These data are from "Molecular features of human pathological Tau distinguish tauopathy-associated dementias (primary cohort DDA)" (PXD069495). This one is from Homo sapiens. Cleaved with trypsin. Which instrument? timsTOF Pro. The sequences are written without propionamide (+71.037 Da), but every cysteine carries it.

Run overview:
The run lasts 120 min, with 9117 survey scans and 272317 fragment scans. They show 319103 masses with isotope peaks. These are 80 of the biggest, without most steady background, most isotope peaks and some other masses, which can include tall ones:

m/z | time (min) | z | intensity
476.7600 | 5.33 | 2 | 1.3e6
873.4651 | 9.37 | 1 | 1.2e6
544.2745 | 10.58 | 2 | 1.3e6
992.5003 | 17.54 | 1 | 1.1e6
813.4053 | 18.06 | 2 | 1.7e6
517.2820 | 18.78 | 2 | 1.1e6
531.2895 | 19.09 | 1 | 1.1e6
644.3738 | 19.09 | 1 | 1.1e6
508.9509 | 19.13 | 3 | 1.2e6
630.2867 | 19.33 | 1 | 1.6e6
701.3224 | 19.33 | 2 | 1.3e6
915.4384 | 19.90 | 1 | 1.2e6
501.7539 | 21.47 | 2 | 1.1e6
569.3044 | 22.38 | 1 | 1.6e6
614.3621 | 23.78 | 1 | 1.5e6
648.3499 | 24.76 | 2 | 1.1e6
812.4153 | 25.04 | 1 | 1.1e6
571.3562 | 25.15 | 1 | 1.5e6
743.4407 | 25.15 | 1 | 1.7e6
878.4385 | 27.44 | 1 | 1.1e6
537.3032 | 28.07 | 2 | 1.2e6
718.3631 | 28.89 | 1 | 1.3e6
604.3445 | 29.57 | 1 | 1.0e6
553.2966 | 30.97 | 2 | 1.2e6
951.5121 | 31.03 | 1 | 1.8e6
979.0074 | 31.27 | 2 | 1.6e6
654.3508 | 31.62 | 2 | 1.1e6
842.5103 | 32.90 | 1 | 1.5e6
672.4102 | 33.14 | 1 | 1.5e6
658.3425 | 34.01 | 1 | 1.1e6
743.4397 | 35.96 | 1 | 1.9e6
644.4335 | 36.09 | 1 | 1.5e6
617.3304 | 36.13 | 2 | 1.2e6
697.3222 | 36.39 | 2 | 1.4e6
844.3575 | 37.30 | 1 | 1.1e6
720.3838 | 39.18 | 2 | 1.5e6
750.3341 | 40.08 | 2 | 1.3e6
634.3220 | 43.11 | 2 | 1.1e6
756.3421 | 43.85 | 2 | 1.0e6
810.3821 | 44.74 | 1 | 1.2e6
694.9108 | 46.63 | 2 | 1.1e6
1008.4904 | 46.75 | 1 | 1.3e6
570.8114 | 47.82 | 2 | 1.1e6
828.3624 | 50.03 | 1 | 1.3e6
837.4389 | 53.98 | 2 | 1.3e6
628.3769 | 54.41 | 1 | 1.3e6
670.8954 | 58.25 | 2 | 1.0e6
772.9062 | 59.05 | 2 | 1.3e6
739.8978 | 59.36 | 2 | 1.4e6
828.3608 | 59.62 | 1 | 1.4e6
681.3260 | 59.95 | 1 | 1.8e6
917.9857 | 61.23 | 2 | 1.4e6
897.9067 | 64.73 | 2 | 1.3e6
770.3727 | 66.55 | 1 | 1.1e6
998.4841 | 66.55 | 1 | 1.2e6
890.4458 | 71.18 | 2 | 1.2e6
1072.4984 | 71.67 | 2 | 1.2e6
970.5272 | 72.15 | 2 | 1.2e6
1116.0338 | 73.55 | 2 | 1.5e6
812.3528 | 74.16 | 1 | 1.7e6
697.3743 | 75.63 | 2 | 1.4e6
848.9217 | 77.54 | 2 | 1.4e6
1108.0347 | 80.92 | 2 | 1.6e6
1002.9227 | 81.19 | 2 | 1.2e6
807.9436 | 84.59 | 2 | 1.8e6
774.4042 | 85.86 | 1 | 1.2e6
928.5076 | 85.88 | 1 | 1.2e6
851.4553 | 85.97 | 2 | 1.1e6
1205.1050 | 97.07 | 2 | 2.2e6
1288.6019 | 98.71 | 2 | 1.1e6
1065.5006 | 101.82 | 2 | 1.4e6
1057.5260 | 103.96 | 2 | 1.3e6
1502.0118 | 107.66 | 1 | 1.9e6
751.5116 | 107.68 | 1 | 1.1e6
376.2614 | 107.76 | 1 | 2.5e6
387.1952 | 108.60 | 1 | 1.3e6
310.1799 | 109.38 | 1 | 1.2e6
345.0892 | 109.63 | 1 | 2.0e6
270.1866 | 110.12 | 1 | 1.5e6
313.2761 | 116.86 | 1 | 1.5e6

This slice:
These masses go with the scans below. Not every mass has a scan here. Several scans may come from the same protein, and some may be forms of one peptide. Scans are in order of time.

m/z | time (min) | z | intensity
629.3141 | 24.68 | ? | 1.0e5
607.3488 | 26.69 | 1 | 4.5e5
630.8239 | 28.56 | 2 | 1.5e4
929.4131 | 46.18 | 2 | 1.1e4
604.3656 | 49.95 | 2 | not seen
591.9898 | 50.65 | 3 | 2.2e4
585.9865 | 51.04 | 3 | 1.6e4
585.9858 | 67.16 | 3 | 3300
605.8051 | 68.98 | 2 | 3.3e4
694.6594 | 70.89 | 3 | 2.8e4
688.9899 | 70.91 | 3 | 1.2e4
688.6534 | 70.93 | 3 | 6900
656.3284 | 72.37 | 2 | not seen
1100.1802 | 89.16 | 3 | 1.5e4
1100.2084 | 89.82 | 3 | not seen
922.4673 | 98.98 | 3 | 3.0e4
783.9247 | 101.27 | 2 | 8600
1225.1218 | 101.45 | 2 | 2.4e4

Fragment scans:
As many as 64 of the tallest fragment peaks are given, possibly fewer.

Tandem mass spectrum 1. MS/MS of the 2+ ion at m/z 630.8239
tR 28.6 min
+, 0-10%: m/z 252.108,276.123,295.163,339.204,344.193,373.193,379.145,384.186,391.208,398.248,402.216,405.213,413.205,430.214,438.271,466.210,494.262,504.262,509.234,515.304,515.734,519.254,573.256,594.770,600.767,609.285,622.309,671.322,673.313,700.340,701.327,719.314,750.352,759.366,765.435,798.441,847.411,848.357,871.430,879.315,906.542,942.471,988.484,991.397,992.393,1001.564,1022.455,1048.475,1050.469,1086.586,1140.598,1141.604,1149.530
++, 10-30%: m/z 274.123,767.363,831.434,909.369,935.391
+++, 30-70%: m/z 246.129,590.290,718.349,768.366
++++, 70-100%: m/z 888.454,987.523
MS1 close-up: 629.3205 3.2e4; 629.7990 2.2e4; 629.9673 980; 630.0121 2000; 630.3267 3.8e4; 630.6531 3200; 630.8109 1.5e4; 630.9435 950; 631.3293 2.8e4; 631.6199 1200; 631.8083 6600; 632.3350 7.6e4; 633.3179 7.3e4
Fragment ions: a2 (246.13) | b2 (274.12) | b3 (373.19) | a4 (402.22) | y3 (405.21) | b4 (430.21) | y9++ (494.26) | y4 (519.25) | y5 (590.29) | precursor-NH3++ (622.31) | y6-H2O (700.34) | y6-NH3 (701.33) | y6 (718.35) | y7 (831.43) | y8-NH3 (871.43) | y8 (888.45) | y9 (987.52) | y10 (1086.59)
Peptide call: CVVGIQANTER
Chance of being right: 99%
Runners-up: none close

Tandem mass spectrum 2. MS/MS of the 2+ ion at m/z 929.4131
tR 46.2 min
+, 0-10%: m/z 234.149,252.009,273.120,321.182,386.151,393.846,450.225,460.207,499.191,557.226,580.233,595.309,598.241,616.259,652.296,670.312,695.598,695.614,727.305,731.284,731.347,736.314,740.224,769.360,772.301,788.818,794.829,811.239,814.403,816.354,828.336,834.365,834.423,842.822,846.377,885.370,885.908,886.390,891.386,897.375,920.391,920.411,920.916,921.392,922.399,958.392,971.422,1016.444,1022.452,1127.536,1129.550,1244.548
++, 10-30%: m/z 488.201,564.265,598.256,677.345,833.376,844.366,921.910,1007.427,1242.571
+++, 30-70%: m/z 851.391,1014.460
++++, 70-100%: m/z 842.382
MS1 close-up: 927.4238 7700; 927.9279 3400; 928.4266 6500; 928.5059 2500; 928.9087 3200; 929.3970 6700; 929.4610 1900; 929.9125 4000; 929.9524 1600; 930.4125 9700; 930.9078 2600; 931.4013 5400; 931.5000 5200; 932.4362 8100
Fragment ions: y2 (234.15) | y3 (321.18) | y4 (450.23) | a5 (460.21) | b5 (488.20) | internal PDTQD (557.23) | y5 (564.27) | b6-H2O (598.24) | b6 (616.26) | y6 (677.35) | b7 (731.28) | y7-H2O (833.38) | y7-NH3 (834.37) | y14++ (842.38) | b8 (844.37) | y7 (851.39) | y15++ (885.91) | precursor-H2O++ (920.41) | precursor-NH3++ (920.92) | b9 (1007.43) | y8 (1014.46) | y9 (1127.54) | y10 (1242.57)
Peptide call: SSPDTQDLYCLNESSK
Chance of being right: 99%
Runners-up: none close

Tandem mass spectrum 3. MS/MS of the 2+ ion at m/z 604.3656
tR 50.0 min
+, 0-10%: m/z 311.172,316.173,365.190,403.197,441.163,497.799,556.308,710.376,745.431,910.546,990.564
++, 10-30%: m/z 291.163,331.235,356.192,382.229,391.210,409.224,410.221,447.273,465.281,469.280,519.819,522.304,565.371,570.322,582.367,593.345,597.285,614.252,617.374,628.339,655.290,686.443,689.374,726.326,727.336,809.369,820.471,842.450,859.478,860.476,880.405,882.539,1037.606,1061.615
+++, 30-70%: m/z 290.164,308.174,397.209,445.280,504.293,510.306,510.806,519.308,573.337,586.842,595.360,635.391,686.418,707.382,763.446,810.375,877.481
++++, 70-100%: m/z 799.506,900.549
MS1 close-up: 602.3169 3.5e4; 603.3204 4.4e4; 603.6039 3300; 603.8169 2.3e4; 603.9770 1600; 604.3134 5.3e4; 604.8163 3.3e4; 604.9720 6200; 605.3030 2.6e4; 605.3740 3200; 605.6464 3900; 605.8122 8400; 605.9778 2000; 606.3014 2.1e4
Fragment ions: b3-H2O (290.16) | b3 (308.17) | y3 (331.24) | internal LQN (356.19) | b7++ (382.23) | b4-H2O (391.21) | b4 (409.22) | y4 (445.28) | internal IHTL (465.28) | internal LLQN (469.28) | b5-H2O (504.29) | y9-H2O++ (510.31) | y9-H2O++ M+1 (510.81) | y9++ (519.31) | b5 (522.30) | y5-NH3 (556.31) | y5 (573.34) | precursor-H2O++ (595.36) | b6-H2O (617.37) | b6 (635.39) | y6 (686.42) | b7-H2O (745.43) | b7 (763.45) | y7 (799.51) | b8-H2O (859.48) | b8-NH3 (860.48) | b8 (877.48) | y8-H2O (882.54) | y8 (900.55) | b9 (990.56) | y9 (1037.61) | b10 (1061.62)
Peptide call: GIHTLLQNLAK
Chance of being right: 99%
Runners-up: none close

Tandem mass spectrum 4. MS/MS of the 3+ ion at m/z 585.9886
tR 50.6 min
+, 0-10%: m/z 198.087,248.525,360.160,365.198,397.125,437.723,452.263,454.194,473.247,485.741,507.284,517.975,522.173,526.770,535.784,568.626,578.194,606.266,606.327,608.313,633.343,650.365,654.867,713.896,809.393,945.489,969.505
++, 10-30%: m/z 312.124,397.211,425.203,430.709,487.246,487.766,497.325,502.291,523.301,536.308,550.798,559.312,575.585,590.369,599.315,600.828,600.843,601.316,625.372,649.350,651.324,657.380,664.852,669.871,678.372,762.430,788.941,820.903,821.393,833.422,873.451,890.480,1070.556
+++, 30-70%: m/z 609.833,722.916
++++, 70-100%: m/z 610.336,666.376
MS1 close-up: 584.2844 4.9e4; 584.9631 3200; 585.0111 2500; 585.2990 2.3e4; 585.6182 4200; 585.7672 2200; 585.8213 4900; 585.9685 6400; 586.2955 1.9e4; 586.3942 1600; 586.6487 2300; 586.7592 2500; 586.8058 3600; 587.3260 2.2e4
Fragment ions: b3 (312.12) | a4 (397.21) | b4 (425.20) | y8++ (502.29) | y9-NH3++ (550.80) | y9++ (559.31) | y10-H2O++ (600.83) | y10-NH3++ (601.32) | y10++ (609.83) | y5 (625.37) | y11-H2O++ (657.38) | y11++ (666.38) | y12++ (722.92) | y6 (762.43) | y7-NH3 (873.45) | y7 (890.48)
Peptide call: EAE[-18.0106]LLTNLQHEHIVK
Chance of being right: 45%
Runners-up: E[-18.0106]AELLTNLQHEHIVK (prob. 45%); another sequence or form (prob. 10%)

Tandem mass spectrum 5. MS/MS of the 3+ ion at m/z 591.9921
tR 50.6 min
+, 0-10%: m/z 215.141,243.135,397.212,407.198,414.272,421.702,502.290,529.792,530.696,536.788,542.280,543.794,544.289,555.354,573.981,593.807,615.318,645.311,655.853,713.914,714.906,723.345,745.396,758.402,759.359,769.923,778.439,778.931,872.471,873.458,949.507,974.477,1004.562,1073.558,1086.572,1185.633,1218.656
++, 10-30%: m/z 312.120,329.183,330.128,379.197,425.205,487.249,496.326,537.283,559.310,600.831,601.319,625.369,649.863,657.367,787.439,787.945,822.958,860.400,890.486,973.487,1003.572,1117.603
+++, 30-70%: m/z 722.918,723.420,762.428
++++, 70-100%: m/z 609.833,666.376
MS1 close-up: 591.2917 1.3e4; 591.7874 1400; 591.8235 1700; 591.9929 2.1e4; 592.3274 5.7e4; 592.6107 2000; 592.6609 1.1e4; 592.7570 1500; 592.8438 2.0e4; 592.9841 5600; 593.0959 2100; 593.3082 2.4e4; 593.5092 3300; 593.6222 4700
Fragment ions: internal LT (215.14) | internal EL (243.14) | b3-H2O (312.12) | internal LTN (329.18) | b3 (330.13) | b4-H2O (425.21) | y4 (496.33) | y8++ (502.29) | y9++ (559.31) | y10-H2O++ (600.83) | y10-NH3++ (601.32) | y10++ (609.83) | y5 (625.37) | y11-H2O++ (657.37) | y11++ (666.38) | y12-H2O++ (713.91) | y12++ (722.92) | y12++ M+1 (723.42) | y6-NH3 (745.40) | y6 (762.43) | y13-H2O++ (778.44) | y13-NH3++ (778.93) | y13++ (787.44) | y13++ M+1 (787.95) | y14++ (822.96) | y7-H2O (872.47) | y7-NH3 (873.46) | y7 (890.49) | y8 (1003.57) | y9 (1117.60) | y10 (1218.66)
Peptide call: EAELLTNLQHEHIVK
Chance of being right: 99%
Runners-up: none close

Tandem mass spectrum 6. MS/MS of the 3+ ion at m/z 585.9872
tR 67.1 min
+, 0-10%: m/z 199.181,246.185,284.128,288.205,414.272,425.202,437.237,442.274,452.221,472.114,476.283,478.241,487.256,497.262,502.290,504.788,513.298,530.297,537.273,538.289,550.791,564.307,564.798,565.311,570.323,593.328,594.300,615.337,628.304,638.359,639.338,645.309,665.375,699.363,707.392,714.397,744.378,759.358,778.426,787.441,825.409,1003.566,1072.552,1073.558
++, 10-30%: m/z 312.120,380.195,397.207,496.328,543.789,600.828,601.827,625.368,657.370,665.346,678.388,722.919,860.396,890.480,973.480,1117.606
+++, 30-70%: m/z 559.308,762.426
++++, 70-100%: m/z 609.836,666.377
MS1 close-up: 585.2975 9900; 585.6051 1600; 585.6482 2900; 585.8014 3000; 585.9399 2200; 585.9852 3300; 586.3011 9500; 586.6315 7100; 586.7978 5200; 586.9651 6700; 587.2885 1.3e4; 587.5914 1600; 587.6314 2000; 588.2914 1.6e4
Relative to scan 5, the neutral mass is about 18.01 Da lighter. Shared peaks include scan 5's y8, y8++, y9, y9++, y10++, y11++, y12++ and y13++. Moved by the same mass: scan 5's b3 to 312.12.
Fragment ions: y2 (246.19) | a3 (284.13) | b3 (312.12) | internal EHI (380.20) | a4 (397.21) | b4 (425.20) | y7-NH3++ (437.24) | y4 (496.33) | y8++ (502.29) | b5 (538.29) | y9-NH3++ (550.79) | y9++ (559.31) | y10-H2O++ (600.83) | y10++ (609.84) | y5 (625.37) | b6 (639.34) | y11-H2O++ (657.37) | y11++ (666.38) | y12-NH3++ (714.40) | y12++ (722.92) | y6 (762.43) | y13-H2O++ (778.43) | y13++ (787.44) | y7 (890.48) | y8 (1003.57) | y9 (1117.61)
Peptide call: [-18.0106]-EAELLTNLQHEHIVK
Chance of being right: 70%
Runners-up: another sequence or form (prob. 30%)

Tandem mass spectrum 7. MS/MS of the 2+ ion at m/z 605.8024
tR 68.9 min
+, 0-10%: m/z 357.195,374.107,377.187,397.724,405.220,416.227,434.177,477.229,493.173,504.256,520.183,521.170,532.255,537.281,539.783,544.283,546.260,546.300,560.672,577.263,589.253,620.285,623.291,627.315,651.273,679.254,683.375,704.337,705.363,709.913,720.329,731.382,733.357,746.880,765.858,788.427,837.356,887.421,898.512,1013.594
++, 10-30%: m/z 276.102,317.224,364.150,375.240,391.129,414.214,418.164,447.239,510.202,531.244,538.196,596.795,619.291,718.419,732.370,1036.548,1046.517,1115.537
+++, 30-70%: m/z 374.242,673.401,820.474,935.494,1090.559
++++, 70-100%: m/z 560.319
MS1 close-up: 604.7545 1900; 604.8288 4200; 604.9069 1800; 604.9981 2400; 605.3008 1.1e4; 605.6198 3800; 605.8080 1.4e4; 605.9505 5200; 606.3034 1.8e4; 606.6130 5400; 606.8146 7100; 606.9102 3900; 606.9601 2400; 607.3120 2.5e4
Fragment ions: b2 (276.10) | y3 (317.22) | internal IWG (357.20) | internal TDF (364.15) | y4 (374.24) | b3 (391.13) | internal WGIG (414.21) | internal FIW (447.24) | a4 (510.20) | b4-H2O (520.18) | b4 (538.20) | y5 (560.32) | precursor-H2O++ (596.80) | a5 (623.29) | b5 (651.27) | y6 (673.40) | y7 (820.47) | b6 (837.36) | y8 (935.49) | y9 (1036.55)
Peptide call: CTDFIWGIGK
Chance of being right: 99%
Runners-up: none close

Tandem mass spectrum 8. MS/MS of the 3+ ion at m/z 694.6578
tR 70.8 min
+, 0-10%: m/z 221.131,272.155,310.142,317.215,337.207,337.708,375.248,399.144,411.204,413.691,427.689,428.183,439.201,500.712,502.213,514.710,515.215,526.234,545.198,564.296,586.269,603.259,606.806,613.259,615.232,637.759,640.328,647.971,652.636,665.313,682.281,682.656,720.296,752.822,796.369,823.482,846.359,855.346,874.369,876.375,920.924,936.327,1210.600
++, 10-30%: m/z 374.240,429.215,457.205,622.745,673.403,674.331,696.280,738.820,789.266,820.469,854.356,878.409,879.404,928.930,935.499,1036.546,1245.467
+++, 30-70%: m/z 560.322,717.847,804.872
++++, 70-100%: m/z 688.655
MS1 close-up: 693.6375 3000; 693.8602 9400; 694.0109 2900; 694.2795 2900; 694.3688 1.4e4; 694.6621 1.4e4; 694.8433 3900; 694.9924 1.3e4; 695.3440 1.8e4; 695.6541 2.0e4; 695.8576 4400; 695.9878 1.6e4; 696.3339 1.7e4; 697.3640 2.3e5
Against scan 7, the neutral mass is about 871.36 Da heavier. Recurring here: that scan's y3, y4, y5, y6, y7, y8 and y9.
Fragment ions: y5-NH3++ (272.16) | b3-NH3 (310.14) | y3 (317.22) | y6++ (337.21) | y4 (374.24) | internal CSH (399.14) | b7-H2O++ (427.69) | b7-NH3++ (428.18) | b4-NH3 (457.21) | b8-H2O++ (514.71) | b8-H2O++ M+1 (515.22) | y5 (560.32) | b10-H2O++ (622.75) | y6 (673.40) | y11++ (674.33) | precursor-H2O+++ (688.66) | b11-H2O++ (696.28) | y12++ (717.85) | b12-H2O++ (752.82) | y13-NH3++ (796.37) | y13++ (804.87) | y7 (820.47) | b13-NH3++ (846.36) | b7-H2O (854.36) | b7-NH3 (855.35) | b14-H2O++ (874.37) | y14++ (878.41) | y15++ (928.93) | y8 (935.50) | y9 (1036.55) | y10 (1210.60) | b10-NH3 (1245.47)
Peptide call: QPTFCSHCTDFIWGIGK
Chance of being right: 99%
Runners-up: none close

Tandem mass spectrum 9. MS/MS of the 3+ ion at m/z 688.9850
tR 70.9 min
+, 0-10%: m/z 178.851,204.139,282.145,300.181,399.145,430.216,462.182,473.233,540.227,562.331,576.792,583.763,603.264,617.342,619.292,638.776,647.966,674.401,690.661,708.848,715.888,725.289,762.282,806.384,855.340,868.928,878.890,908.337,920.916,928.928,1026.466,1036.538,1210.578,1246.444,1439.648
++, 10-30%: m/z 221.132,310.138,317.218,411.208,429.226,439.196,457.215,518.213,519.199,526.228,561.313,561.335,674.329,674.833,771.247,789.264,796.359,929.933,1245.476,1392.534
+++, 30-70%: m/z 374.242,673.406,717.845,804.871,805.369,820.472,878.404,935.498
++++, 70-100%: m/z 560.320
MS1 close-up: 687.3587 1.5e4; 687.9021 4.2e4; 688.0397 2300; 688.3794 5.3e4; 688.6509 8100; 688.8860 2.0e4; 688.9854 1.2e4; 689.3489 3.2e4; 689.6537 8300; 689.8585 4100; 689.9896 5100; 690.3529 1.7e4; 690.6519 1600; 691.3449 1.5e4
Relative to scan 8, the neutral mass is about 17.02 Da lighter. The peaks in common include scan 8's y8, y9, y10, y11++, y12++, y13++, y14++ and y15++.
Fragment ions: a3 (282.15) | b3 (310.14) | y3 (317.22) | y4 (374.24) | internal CSH (399.15) | b4-H2O (439.20) | b4 (457.22) | y5 (560.32) | y6 (673.41) | y11++ (674.33) | y11++ M+1 (674.83) | y12-H2O++ (708.85) | y12++ (717.85) | y13-NH3++ (796.36) | y13++ (804.87) | y13++ M+1 (805.37) | y7 (820.47) | b7 (855.34) | y14++ (878.40) | y15++ (928.93) | y8 (935.50) | y9 (1036.54) | y10 (1210.58) | b10 (1245.48) | b11 (1392.53)
Peptide call: [-17.0265]-QPTFCSHCTDFIWGIGK
Chance of being right: 99%
Runners-up: none close

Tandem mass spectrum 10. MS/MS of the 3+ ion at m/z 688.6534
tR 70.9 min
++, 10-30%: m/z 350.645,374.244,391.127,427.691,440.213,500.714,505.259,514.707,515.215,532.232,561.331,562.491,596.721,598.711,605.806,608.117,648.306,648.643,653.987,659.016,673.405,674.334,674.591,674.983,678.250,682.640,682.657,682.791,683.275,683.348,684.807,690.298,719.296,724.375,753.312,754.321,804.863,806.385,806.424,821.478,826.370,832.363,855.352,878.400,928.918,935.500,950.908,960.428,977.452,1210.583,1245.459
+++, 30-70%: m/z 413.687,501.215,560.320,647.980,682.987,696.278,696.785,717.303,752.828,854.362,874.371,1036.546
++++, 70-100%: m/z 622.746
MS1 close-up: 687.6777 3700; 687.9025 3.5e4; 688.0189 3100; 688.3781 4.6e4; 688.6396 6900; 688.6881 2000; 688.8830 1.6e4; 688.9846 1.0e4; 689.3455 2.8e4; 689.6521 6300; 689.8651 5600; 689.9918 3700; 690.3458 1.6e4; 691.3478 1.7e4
Fragment ions: -
Peptide call: none found

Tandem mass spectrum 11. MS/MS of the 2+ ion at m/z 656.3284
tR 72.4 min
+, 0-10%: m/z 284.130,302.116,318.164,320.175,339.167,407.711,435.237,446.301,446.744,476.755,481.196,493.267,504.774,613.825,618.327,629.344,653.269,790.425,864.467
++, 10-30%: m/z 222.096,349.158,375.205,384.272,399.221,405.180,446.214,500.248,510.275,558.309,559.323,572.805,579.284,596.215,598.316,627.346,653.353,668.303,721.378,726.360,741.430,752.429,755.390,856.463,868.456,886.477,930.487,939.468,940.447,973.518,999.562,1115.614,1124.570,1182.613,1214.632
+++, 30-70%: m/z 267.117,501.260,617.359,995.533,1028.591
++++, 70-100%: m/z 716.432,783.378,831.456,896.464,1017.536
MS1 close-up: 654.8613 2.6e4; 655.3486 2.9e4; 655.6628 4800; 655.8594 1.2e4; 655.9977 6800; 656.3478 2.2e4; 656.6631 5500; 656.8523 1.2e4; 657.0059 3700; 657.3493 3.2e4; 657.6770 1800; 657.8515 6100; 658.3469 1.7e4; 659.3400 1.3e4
Fragment ions: a2 (267.12) | y8-NH3++ (407.71) | y4 (446.30) | b3 (481.20) | b4 (596.22) | y6 (617.36) | y7 (716.43) | y8 (831.46) | y9 (1017.54)
Peptide call: MYWDVGNLVSK
Chance of being right: 99%
Runners-up: none close

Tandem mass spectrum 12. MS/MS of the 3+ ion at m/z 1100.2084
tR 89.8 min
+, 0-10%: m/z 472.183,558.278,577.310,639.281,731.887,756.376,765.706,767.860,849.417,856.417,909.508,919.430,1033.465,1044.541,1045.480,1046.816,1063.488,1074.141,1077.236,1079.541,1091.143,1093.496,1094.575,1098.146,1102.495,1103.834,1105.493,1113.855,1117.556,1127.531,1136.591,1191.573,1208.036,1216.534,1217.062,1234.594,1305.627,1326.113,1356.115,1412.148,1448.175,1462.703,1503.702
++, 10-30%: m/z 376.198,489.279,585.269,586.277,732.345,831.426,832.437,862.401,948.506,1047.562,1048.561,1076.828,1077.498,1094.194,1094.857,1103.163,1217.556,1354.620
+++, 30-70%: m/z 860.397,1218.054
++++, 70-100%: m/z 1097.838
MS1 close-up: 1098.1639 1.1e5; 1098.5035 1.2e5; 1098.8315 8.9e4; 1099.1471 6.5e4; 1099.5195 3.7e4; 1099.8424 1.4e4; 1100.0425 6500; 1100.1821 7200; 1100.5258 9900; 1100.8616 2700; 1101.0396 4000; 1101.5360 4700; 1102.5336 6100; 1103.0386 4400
Fragment ions: -
Peptide call: unidentified

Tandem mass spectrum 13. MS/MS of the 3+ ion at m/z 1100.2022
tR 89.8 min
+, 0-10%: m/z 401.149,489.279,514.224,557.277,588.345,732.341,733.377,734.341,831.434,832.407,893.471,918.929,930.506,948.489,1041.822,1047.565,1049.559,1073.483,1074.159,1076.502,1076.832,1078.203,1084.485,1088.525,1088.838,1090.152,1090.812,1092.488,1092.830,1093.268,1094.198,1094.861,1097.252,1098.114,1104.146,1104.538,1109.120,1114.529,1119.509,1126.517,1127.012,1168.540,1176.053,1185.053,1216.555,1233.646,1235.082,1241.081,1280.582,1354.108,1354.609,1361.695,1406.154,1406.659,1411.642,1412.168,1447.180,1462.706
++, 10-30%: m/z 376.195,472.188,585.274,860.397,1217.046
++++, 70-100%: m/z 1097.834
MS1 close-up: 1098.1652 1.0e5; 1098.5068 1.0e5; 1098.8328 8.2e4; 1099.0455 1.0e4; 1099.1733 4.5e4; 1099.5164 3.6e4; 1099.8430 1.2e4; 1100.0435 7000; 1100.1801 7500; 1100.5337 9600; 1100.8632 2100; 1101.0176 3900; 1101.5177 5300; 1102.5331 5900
Fragment ions: -
Peptide call: no confident match

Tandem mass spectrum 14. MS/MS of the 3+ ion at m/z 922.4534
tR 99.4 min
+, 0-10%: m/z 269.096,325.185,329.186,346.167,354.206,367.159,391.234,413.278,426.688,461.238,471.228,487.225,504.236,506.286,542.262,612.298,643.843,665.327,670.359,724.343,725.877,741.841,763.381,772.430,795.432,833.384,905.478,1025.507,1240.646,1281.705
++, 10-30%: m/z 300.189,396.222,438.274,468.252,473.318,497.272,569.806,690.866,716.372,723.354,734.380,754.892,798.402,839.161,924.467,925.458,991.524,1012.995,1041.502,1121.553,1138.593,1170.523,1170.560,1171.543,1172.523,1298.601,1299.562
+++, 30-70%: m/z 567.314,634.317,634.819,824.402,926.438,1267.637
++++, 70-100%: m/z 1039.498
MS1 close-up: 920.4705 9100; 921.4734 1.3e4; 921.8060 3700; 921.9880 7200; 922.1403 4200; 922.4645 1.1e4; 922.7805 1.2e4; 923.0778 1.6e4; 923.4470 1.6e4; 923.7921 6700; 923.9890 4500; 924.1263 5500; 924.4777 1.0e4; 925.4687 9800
Fragment ions: y3 (391.23) | b4 (461.24) | b11++ (569.81) | b12++ (634.32) | b12++ M+1 (634.82) | b13++ (690.87) | y6 (723.35) | b14++ (734.38) | b16++ (798.40) | y7 (824.40) | y8 (925.46) | b9 (926.44) | b20-H2O++ (1013.00) | y9 (1039.50) | b11 (1138.59) | y10 (1170.52) | b12 (1267.64) | y12 (1298.60)
Peptide call: FEALAAHDALVELSGAMNTTACSLMK
Chance of being right: 90%
Runners-up: none close

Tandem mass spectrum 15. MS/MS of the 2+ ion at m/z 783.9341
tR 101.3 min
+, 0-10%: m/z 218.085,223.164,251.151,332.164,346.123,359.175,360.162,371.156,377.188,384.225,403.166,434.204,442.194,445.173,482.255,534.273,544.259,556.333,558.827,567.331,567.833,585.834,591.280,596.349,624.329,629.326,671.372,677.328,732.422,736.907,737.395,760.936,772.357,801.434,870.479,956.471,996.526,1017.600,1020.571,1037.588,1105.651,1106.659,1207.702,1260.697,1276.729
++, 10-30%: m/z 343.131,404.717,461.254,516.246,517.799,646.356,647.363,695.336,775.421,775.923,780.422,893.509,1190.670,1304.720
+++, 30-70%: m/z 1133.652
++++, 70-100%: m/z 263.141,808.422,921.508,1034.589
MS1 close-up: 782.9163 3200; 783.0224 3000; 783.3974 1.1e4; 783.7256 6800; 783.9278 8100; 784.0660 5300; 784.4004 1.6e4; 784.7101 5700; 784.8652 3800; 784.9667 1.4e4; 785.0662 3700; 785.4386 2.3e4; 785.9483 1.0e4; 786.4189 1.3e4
Fragment ions: b2 (251.15) | y2 (263.14) | y3-NH3 (360.16) | y3 (377.19) | internal LVGN (384.23) | b7++ (404.72) | y4 (434.20) | b8++ (461.25) | y5-NH3 (516.25) | b9++ (517.80) | b10++ (567.33) | b10++ M+1 (567.83) | y6-NH3 (629.33) | y6 (646.36) | b6-H2O (677.33) | b6 (695.34) | precursor-NH3++ (775.42) | precursor-NH3++ M+1 (775.92) | a7 (780.42) | b7 (808.42) | a8 (893.51) | b8 (921.51) | b9 (1034.59) | b10 (1133.65) | b11 (1190.67) | a12 (1276.73) | b12 (1304.72)
Peptide call: HLDLSELILVGNPF
Chance of being right: 99%
Runners-up: none close

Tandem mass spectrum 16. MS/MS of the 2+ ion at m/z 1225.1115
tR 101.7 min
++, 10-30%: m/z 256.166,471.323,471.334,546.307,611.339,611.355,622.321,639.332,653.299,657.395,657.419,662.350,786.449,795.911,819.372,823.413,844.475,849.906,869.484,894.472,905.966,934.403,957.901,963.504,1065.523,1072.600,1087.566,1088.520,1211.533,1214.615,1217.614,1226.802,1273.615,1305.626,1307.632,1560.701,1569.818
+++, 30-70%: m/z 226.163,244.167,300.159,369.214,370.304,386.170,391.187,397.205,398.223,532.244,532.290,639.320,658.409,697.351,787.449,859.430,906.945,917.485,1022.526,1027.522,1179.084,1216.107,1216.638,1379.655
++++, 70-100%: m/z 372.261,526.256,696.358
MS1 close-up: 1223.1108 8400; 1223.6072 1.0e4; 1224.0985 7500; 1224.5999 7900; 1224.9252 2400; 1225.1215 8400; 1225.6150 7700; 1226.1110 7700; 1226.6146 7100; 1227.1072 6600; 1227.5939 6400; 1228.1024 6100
Fragment ions: y2 (244.17) | a4 (369.21) | y3 (372.26) | b4 (397.21) | y4 (471.33) | b5 (526.26) | a6 (611.34) | b6 (639.33) | y5 (657.42) | b7 (696.36) | y6 (786.45) | y13++ (795.91) | b8 (859.43) | y15++ (905.97) | precursor-H2O++ (1216.11) | b12 (1273.62) | y10 (1305.63)
Peptide call: [-18.0106]-ETAIELGYLTAEQFDEWVKPK
Chance of being right: 60%
Runners-up: another sequence or form (prob. 40%)

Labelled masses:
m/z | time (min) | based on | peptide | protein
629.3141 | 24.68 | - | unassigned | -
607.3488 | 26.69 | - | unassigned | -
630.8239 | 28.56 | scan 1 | CVVGIQANTER | FH
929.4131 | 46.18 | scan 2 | SSPDTQDLYCLNESSK | NTRK2
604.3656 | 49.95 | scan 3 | GIHTLLQNLAK | NTRK2
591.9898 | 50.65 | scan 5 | EAELLTNLQHEHIVK | NTRK2 (or a close relative)
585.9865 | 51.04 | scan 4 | EAE[-18.0106]LLTNLQHEHIVK (site uncertain) | NTRK2 (or a close relative)
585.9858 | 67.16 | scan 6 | [-18.0106]-EAELLTNLQHEHIVK (uncertain) | NTRK2 (or a close relative), if the peptide is right
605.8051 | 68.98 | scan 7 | CTDFIWGIGK | PRKCG
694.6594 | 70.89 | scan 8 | QPTFCSHCTDFIWGIGK | PRKCG
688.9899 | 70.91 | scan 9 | [-17.0265]-QPTFCSHCTDFIWGIGK | PRKCG
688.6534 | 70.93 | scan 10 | unassigned | -
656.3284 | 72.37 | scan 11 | MYWDVGNLVSK | NTRK2
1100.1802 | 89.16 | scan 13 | unassigned | -
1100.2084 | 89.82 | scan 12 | unassigned | -
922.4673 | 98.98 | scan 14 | FEALAAHDALVELSGAMNTTACSLMK | FH
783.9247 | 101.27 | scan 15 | HLDLSELILVGNPF | NTRK2
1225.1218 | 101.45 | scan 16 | [-18.0106]-ETAIELGYLTAEQFDEWVKPK (uncertain) | FH, if the peptide is right

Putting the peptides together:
- Scans 1 and 14: 2 peptides of Fumarate hydratase, mitochondrial (FH, P07954). These scans cover residues 312-337 and 434-444 of its 510 residues. Scan 16 may belong here too.
- Scans 2, 3, 4, 5, 11 and 15: 5 peptides of BDNF/NT-3 growth factors receptor (NTRK2, Q16620). These scans cover residues 137-150, 167-182, 228-238, 588-602 and 802-812 of its 822 residues. 1 of the peptides could also come from a close relative. Scan 6 may belong here too.
- Scans 7, 8 and 9: 2 peptides of Protein kinase C gamma type (PRKCG, P05129). These scans cover residues 45-61 of its 697 residues.